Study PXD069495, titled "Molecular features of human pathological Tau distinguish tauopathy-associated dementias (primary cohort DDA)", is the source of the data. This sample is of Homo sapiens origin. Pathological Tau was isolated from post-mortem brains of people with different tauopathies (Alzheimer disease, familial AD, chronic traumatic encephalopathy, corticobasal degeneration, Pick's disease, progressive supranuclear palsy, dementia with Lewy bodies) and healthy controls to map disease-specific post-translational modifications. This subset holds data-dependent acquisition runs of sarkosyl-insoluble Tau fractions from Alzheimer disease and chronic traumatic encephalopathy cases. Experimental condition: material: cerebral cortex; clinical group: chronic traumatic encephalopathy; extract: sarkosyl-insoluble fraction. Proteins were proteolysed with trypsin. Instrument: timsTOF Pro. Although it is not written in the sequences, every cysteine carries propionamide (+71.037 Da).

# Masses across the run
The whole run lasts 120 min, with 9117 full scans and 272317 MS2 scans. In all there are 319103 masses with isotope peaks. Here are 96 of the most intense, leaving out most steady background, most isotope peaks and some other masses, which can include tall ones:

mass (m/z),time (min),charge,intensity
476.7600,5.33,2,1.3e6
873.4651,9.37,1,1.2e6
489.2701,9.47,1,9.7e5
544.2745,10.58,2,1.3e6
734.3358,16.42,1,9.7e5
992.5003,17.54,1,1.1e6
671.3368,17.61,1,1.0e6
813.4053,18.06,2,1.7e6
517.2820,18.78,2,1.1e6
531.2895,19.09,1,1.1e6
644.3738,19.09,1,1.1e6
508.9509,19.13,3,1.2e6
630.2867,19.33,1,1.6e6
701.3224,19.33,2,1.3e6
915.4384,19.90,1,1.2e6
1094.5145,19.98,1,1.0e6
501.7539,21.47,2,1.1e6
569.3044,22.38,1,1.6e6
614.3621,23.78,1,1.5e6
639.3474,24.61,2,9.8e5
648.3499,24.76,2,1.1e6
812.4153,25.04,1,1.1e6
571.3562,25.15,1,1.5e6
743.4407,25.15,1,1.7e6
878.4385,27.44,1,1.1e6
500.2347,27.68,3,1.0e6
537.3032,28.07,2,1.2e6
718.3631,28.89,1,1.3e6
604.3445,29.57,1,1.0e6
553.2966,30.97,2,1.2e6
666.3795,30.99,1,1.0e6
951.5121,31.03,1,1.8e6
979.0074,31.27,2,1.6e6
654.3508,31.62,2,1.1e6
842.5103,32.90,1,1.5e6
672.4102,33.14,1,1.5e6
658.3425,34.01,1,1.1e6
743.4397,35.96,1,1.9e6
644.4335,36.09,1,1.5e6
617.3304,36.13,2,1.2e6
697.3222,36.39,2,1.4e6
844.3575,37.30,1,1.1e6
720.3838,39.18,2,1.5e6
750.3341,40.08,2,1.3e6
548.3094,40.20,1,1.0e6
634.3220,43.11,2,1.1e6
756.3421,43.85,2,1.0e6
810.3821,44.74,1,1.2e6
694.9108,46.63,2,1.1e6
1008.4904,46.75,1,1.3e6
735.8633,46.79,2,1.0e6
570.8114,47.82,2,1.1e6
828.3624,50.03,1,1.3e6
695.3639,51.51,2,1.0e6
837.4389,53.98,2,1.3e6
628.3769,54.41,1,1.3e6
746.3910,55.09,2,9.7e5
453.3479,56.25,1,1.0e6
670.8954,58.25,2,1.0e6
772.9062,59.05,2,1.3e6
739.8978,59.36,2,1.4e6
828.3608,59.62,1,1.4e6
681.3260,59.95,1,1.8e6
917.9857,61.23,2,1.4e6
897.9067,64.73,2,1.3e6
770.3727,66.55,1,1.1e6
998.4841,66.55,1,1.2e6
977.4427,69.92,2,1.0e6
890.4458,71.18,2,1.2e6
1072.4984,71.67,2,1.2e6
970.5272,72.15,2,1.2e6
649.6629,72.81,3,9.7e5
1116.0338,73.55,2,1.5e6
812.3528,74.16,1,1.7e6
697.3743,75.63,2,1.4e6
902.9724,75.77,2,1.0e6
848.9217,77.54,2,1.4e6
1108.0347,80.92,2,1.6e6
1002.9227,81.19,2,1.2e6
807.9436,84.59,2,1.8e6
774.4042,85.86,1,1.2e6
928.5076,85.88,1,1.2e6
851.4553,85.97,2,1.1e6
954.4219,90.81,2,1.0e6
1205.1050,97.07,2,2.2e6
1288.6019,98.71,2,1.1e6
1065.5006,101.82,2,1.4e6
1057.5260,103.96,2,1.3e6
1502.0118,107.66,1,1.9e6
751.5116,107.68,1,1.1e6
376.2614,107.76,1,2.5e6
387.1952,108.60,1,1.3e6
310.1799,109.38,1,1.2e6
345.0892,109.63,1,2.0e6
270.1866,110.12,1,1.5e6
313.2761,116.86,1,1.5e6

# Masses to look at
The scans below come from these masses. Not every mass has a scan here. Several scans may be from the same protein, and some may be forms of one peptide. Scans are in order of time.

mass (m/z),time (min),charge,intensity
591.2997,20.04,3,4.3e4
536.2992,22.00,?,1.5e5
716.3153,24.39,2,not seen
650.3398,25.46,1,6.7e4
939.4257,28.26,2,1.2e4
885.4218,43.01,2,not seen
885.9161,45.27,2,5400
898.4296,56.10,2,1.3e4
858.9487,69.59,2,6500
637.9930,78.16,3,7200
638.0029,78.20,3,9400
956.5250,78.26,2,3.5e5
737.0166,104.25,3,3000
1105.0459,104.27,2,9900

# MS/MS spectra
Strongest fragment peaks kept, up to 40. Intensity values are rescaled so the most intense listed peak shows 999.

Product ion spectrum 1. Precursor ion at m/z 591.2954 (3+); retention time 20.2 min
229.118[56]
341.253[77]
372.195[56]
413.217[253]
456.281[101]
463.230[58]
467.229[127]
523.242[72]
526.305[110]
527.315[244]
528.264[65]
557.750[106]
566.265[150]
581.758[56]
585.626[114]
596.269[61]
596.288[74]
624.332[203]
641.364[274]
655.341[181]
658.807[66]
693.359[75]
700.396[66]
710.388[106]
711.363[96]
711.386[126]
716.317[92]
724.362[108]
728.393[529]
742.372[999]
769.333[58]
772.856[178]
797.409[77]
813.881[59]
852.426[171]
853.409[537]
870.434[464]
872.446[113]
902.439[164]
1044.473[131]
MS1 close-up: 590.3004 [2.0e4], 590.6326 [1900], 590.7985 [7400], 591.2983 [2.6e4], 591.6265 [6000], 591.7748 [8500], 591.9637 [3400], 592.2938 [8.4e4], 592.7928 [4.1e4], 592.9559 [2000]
Explained peaks: 413.217 -> y3 +HEK; 526.305 -> y4 +L; 655.341 -> y5 +E; 742.372 -> y6 +S; 870.434 -> y7 +Q; 1044.473 -> y8 +C; 566.265 -> y9(2+) +S; 658.807 -> y11(2+) +AN; 716.317 -> y12(2+) +D; 772.856 -> y13(2+) +L; 341.253 -> b3 +KVL; 456.281 -> b4 +D; 527.315 -> b5 +A; 641.364 -> b6 +N; 728.393 -> b7 +S; 902.439 -> b8 +C; 724.362 -> y6-18; 852.426 -> y7-18; 853.409 -> y7-17; 557.750 -> y9-17(2+); 813.881 -> y14-17(2+); 624.332 -> b6-17; 710.388 -> b7-18; 711.363 -> b7-17; 700.396 -> a7; 585.626 -> p-17(3+); 229.118 -> internal LD; 467.229 -> internal SELH
Putative peptide: KVLDANSCQSELHEK
ID confidence: secure
Protein: Serine/threonine-protein kinase MARK2 (MARK2, Q7KZI7)

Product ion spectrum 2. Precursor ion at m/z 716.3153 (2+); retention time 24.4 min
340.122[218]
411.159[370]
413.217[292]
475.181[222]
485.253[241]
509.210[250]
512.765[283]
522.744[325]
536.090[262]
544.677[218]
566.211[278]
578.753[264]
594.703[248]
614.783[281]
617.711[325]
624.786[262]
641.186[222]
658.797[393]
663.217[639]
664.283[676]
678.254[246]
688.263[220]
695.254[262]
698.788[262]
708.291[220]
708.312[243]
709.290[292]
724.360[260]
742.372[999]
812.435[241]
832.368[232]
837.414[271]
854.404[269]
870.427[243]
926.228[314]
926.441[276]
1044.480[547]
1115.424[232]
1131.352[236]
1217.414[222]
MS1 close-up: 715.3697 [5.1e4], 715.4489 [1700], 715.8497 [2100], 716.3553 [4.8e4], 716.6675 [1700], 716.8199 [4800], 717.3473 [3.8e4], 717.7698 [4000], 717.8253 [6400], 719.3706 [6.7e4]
Against scan 1, the neutral mass is about 340.25 Da lighter. The peaks in common include that scan's y3, y6, y7, y8 and y11(2+).
Explained peaks: 413.217 -> y3 +HEK; 742.372 -> y6 +SEL; 870.427 -> y7 +Q; 1044.480 -> y8 +C; 522.744 -> y8(2+); 658.797 -> y11(2+) +ANS; 724.360 -> y6-18
Putative peptide: DANSCQSELHEK
ID confidence: probable
Protein: Serine/threonine-protein kinase MARK2 (MARK2, Q7KZI7)

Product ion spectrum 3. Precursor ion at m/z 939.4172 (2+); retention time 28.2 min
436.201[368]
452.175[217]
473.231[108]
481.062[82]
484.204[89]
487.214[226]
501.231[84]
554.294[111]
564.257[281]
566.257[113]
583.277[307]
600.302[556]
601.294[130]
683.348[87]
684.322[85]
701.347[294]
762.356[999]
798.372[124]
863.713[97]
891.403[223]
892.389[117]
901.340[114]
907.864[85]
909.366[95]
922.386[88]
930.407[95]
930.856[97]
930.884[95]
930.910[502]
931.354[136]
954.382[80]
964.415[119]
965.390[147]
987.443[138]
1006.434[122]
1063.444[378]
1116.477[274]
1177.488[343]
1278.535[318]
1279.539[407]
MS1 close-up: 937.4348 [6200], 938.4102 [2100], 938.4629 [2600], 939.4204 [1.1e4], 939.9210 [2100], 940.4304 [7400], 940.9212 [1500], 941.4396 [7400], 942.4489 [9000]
Explained peaks: 436.201 -> y3 +CSR; 564.257 -> y4 +Q; 762.356 -> y6 +PT; 891.403 -> y7 +E; 1006.434 -> y8 +D; 1063.444 -> y9 +G; 1177.488 -> y10 +N; 1278.535 -> y11 +T; 487.214 -> b5; 600.302 -> b6 +L; 701.347 -> b7 +T; 987.443 -> b10 +NGD; 1116.477 -> b11 +E; 583.277 -> b6-17; 683.348 -> b7-18; 684.322 -> b7-17; 798.372 -> b8-17; 930.407 -> p-18(2+); 930.910 -> p-17(2+); 1279.539 -> y11 isotope
Putative peptide: VGESNLTNGDEPTQCSR
ID confidence: secure
Protein: MMS19 nucleotide excision repair protein homolog (MMS19, Q96T76)

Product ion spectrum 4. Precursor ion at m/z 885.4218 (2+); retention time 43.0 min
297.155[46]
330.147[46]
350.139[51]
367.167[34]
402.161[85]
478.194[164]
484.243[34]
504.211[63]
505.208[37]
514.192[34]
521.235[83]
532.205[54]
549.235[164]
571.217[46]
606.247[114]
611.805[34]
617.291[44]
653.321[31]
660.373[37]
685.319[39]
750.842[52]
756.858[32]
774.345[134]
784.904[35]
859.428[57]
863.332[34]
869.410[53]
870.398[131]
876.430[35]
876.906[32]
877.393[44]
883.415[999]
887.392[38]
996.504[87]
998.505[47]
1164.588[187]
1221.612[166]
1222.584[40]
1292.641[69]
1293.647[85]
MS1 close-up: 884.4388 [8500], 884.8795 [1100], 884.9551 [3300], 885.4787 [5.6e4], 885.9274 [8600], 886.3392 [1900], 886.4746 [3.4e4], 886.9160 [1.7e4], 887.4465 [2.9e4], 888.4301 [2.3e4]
Explained peaks: 484.243 -> y4; 685.319 -> y6 +SN; 883.415 -> y8 +PT; 996.504 -> y9 +I; 1164.588 -> y11 +PA; 1221.612 -> y12 +G; 1292.641 -> y13 +A; 350.139 -> b3 +FSD; 478.194 -> b4 +Q; 549.235 -> b5 +A; 606.247 -> b6 +G; 774.345 -> b8 +PA; 532.205 -> b5-17; 869.410 -> b9-18; 870.398 -> b9-17; 521.235 -> a5; 876.430 -> p-18(2+); 876.906 -> p-17(2+); 297.155 -> internal AGPA; 402.161 -> internal SDQA; 1293.647 -> y13 isotope
Putative peptide: FSDQAGPAIPTSNSYSK
ID confidence: secure
Protein: a variant or close relative of Serine/threonine-protein kinase MARK2 (MARK2, Q7KZI7)

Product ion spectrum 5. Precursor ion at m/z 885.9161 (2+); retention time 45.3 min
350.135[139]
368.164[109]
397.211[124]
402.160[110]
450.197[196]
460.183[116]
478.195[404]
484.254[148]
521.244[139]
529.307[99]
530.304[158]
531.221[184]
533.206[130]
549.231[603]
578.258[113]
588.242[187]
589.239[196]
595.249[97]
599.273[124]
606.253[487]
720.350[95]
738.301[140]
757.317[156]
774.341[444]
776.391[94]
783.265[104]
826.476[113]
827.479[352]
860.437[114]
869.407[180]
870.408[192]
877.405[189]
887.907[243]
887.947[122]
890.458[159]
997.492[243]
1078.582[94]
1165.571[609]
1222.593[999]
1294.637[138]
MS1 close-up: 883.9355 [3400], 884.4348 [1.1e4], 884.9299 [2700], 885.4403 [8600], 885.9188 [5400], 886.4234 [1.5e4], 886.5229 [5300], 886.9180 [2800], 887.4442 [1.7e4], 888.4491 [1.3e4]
Compared with scan 4, the neutral mass is about 0.99 Da heavier. The peaks in common include scan 4's b3, b4, b5, b6 and b8. Moved by the same mass: that scan's y9 to 997.492, y11 to 1165.571, y12 to 1222.593.
Explained peaks: 397.211 -> y3 +YSK; 599.273 -> y5 +N[+0.9840]S; 997.492 -> y9; 1165.571 -> y11 +PA; 1222.593 -> y12 +G; 350.135 -> b3 +FSD; 478.195 -> b4 +Q; 549.231 -> b5 +A; 606.253 -> b6 +G; 774.341 -> b8 +PA; 460.183 -> b4-18; 531.221 -> b5-18; 588.242 -> b6-18; 757.317 -> b8-17; 869.407 -> b9-18; 870.408 -> b9-17; 450.197 -> a4; 578.258 -> a6; 877.405 -> p-17(2+); 402.160 -> internal SDQA
Putative peptide: FSDQAGPAIPTSN[+0.9840]SYSK
ID confidence: probable
Protein: a variant or close relative of Serine/threonine-protein kinase MARK2 (MARK2, Q7KZI7)

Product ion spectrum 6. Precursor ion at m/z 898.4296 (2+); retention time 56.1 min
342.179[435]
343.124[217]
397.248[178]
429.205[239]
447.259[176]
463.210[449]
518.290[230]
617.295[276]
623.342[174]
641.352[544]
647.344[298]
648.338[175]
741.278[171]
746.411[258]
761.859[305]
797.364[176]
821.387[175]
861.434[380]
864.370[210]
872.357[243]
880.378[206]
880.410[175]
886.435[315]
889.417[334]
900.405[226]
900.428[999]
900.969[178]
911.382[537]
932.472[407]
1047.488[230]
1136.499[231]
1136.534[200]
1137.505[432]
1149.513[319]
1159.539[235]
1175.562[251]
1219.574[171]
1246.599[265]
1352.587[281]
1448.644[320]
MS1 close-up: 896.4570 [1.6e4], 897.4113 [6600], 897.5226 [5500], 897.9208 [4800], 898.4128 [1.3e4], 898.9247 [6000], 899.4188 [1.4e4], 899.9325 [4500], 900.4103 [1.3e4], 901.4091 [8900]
Explained peaks: 518.290 -> y5; 647.344 -> y6 +E; 746.411 -> y7 +V; 861.434 -> y8 +D; 932.472 -> y9 +A; 1047.488 -> y10 +D; 1175.562 -> y11 +Q; 1246.599 -> y12 +A; 1448.644 -> y14 +DS; 463.210 -> b4; 864.370 -> b8; 1149.513 -> b11 +ADV; 889.417 -> p-18(2+)
Putative peptide: FSLDSAQDADVEGNSLK
ID confidence: secure
Protein: Protocadherin gamma-B1 (PCDHGB1, Q9Y5G3)

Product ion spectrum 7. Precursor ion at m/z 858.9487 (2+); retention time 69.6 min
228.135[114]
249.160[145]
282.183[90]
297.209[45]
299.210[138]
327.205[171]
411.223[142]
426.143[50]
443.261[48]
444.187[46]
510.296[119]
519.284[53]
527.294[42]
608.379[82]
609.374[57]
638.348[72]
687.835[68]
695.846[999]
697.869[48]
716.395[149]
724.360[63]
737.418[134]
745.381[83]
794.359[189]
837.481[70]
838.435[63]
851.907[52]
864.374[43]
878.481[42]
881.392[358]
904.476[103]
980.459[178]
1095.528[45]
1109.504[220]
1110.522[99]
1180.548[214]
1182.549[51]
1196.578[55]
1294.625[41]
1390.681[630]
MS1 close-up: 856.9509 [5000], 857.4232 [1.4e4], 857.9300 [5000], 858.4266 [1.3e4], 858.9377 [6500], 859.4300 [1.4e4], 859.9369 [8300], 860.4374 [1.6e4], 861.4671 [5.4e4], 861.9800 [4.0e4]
Explained peaks: 794.359 -> y6; 881.392 -> y7 +S; 980.459 -> y8 +V; 1109.504 -> y9 +E; 1180.548 -> y10 +A; 1390.681 -> y12 +PL; 695.846 -> y12(2+); 745.381 -> y13(2+) +V; 228.135 -> b3 +GGL; 327.205 -> b4 +V; 608.379 -> b7 +PLA; 737.418 -> b8 +E; 864.374 -> y7-17; 299.210 -> a4; 282.183 -> internal PLA; 411.223 -> internal PLAE; 510.296 -> internal PLAEV
Putative peptide: GGLVPLAEVSGCCTLR
ID confidence: probable
Protein: Sphingosine kinase 2 (SPHK2, Q9NRA0)

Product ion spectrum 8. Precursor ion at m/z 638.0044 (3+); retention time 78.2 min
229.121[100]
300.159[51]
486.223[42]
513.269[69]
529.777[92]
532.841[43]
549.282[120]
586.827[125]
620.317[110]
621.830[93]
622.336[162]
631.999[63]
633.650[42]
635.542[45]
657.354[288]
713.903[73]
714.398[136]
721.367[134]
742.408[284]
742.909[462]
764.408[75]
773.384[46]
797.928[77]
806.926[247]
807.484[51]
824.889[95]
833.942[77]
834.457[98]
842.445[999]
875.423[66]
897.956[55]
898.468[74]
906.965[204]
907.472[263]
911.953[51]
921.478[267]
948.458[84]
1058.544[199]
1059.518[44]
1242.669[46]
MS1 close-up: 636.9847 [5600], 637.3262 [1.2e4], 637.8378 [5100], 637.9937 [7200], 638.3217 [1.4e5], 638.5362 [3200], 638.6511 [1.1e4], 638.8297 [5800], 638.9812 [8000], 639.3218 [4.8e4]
Explained peaks: 549.282 -> y4; 620.317 -> y5 +A; 721.367 -> y6 +T; 834.457 -> y7 +L; 921.478 -> y8 +S; 1058.544 -> y9 +H; 529.777 -> y9(2+); 1242.669 -> y11 +AL; 621.830 -> y11(2+); 657.354 -> y12(2+) +A; 713.903 -> y13(2+) +L; 742.408 -> y14(2+) +G; 806.926 -> y15(2+) +E; 842.445 -> y16(2+) +A; 906.965 -> y17(2+) +E; 229.121 -> b2 +VE; 300.159 -> b3 +A; 486.223 -> b5 +EG; 797.928 -> y15-18(2+); 833.942 -> y16-17(2+); 897.956 -> y17-18(2+); 898.468 -> y17-17(2+); 631.999 -> p-18(3+); 742.909 -> y14(2+) isotope; 907.472 -> y17(2+) isotope
Putative peptide: VEAEGLAALHSLTACLSR
ID confidence: secure
Protein: MMS19 nucleotide excision repair protein homolog (MMS19, Q96T76)

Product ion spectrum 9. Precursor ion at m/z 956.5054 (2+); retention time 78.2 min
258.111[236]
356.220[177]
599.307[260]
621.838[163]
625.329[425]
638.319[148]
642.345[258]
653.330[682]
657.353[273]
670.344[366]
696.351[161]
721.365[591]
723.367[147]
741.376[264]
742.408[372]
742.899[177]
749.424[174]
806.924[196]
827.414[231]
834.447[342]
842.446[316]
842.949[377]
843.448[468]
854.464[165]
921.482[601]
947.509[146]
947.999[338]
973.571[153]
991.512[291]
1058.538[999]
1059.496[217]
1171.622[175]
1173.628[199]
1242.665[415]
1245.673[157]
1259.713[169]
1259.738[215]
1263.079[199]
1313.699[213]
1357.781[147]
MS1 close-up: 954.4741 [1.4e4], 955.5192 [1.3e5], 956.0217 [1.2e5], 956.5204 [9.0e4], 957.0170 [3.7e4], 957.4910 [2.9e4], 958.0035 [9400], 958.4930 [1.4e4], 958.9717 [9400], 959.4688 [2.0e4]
Same neutral mass as scan 8, at another charge and at about the same time. The peaks in common include scan 8's y8, y9, y11, y11(2+), y12(2+), y14(2+), y15(2+) and y16(2+).
Explained peaks: 721.365 -> y6; 834.447 -> y7 +L; 921.482 -> y8 +S; 1058.538 -> y9 +H; 1171.622 -> y10 +L; 1242.665 -> y11 +A; 621.838 -> y11(2+); 1313.699 -> y12 +A; 657.353 -> y12(2+); 742.408 -> y14(2+) +GL; 806.924 -> y15(2+) +E; 842.446 -> y16(2+) +A; 599.307 -> b6; 670.344 -> b7 +A; 741.376 -> b8 +A; 854.464 -> b9 +L; 991.512 -> b10 +H; 723.367 -> b8-18; 1173.628 -> b12-18; 642.345 -> a7; 947.509 -> p-18(2+); 947.999 -> p-17(2+); 258.111 -> internal AEG; 842.949 -> y16(2+) isotope; 843.448 -> y16(2+) 2nd isotope
Putative peptide: VEAEGLAALHSLTACLSR
ID confidence: secure
Protein: MMS19 nucleotide excision repair protein homolog (MMS19, Q96T76)

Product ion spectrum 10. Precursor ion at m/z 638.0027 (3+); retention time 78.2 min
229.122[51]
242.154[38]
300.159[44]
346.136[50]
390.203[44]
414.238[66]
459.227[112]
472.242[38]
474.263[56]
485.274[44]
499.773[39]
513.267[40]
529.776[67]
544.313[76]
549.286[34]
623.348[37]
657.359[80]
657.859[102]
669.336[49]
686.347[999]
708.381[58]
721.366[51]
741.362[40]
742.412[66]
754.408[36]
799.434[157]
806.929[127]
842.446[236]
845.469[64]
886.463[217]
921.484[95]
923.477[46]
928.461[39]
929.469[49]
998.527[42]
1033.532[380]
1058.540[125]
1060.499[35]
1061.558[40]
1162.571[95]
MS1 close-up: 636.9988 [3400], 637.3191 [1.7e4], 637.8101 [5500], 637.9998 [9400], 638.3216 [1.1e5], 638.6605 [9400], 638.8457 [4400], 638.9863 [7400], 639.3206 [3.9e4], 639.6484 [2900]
The same precursor as scan 8 and at about the same time. The peaks in common include scan 8's y6, y8, y9, y9(2+), y12(2+), y14(2+), y15(2+) and y16(2+).
Explained peaks: 549.286 -> y4; 721.366 -> y6 +TA; 921.484 -> y8 +SL; 1058.540 -> y9 +H; 529.776 -> y9(2+); 657.359 -> y12(2+) +AAL; 742.412 -> y14(2+) +GL; 806.929 -> y15(2+) +E; 842.446 -> y16(2+) +A; 229.122 -> b2 +VE; 300.159 -> b3 +A; 657.859 -> y12(2+) isotope
Putative peptide: VEAEGLAALHSLTACLSR
ID confidence: probable
Protein: MMS19 nucleotide excision repair protein homolog (MMS19, Q96T76)
Likely co-fragmented peptide: IEFSLPDLEGR (2+, m/z 638.34): 390.203 -> b3; 686.347 -> y6; 799.434 -> y7; 886.463 -> y8; 1033.532 -> y9; 1162.571 -> y10

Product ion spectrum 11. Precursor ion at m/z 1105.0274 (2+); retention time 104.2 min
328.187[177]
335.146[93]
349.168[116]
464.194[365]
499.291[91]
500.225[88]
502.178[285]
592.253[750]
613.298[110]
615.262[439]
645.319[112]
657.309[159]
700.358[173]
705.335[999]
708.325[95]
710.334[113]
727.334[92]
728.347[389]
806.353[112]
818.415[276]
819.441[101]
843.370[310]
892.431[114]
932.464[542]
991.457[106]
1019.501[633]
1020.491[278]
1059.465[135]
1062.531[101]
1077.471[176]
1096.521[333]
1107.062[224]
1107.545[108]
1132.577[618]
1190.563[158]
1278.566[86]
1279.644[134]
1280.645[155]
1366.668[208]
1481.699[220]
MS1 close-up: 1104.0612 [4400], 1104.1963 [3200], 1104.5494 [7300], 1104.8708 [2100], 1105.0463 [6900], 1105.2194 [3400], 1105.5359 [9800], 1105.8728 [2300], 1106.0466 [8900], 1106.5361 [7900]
Explained peaks: 349.168 -> y2 +CR; 464.194 -> y3 +D; 592.253 -> y4 +Q; 705.335 -> y5 +L; 818.415 -> y6 +I; 932.464 -> y7 +N; 1019.501 -> y8 +S; 1132.577 -> y9 +L; 1279.644 -> y10 +F; 1366.668 -> y11 +S; 1481.699 -> y12 +D; 502.178 -> b5; 615.262 -> b6 +L; 728.347 -> b7 +L; 843.370 -> b8 +D; 1077.471 -> b10 +SF; 1190.563 -> b11 +L; 710.334 -> b7-18; 1059.465 -> b10-18; 1096.521 -> p-17(2+); 1280.645 -> y10 isotope
Putative peptide: ADAEDLLDSFLSNILQDCR
ID confidence: secure
Protein: MMS19 nucleotide excision repair protein homolog (MMS19, Q96T76)

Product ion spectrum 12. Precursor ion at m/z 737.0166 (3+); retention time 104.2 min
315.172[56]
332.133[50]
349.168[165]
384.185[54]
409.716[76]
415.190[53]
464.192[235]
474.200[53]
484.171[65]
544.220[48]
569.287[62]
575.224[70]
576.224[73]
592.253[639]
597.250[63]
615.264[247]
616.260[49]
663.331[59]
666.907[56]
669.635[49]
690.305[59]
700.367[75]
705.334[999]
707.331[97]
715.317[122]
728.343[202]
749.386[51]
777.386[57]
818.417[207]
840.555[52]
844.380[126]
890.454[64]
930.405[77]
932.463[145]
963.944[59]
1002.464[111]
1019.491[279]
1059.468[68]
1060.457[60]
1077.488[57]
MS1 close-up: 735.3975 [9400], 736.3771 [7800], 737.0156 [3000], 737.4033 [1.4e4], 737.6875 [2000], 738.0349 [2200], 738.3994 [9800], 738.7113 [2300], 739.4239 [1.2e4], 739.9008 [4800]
Same neutral mass as scan 11, in a different charge state and at about the same time. Shared peaks include that scan's b10, y2, y3, y4, y5, y6, y7 and y8.
Explained peaks: 349.168 -> y2 +CR; 464.192 -> y3 +D; 592.253 -> y4 +Q; 705.334 -> y5 +L; 818.417 -> y6 +I; 409.716 -> y6(2+); 932.463 -> y7 +N; 1019.491 -> y8 +S; 615.264 -> b6; 728.343 -> b7 +L; 930.405 -> b9 +DS; 1077.488 -> b10 +F; 332.133 -> y2-17; 575.224 -> y4-17; 1002.464 -> y8-17; 484.171 -> b5-18; 597.250 -> b6-18; 1059.468 -> b10-18
Putative peptide: ADAEDLLDSFLSNILQDCR
ID confidence: secure
Protein: MMS19 nucleotide excision repair protein homolog (MMS19, Q96T76)

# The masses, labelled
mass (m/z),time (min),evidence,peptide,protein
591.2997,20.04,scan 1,KVLDANSCQSELHEK,MARK2
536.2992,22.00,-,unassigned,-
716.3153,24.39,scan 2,DANSCQSELHEK,MARK2
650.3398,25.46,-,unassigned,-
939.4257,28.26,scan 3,VGESNLTNGDEPTQCSR,MMS19
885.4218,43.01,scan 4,FSDQAGPAIPTSNSYSK,a variant or close relative of MARK2
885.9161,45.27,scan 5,FSDQAGPAIPTSN[+0.9840]SYSK,a variant or close relative of MARK2
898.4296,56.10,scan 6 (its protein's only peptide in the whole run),FSLDSAQDADVEGNSLK,PCDHGB1 (rests on one peptide)
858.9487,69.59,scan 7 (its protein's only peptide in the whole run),GGLVPLAEVSGCCTLR,SPHK2 (rests on one peptide)
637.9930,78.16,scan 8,VEAEGLAALHSLTACLSR,MMS19
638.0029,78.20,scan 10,VEAEGLAALHSLTACLSR,MMS19
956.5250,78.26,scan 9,VEAEGLAALHSLTACLSR,MMS19
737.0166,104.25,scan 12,ADAEDLLDSFLSNILQDCR,MMS19
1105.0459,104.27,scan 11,ADAEDLLDSFLSNILQDCR,MMS19

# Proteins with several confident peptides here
- Scans 1, 2, 4 and 5: 3 peptides of Serine/threonine-protein kinase MARK2 (MARK2, Q7KZI7) or of its close relatives.
- Scans 3, 8, 9, 10, 11 and 12: 3 peptides of MMS19 nucleotide excision repair protein homolog (MMS19, Q96T76). These scans cover residues 317-334, 339-357 and 535-551 of its 1030 residues.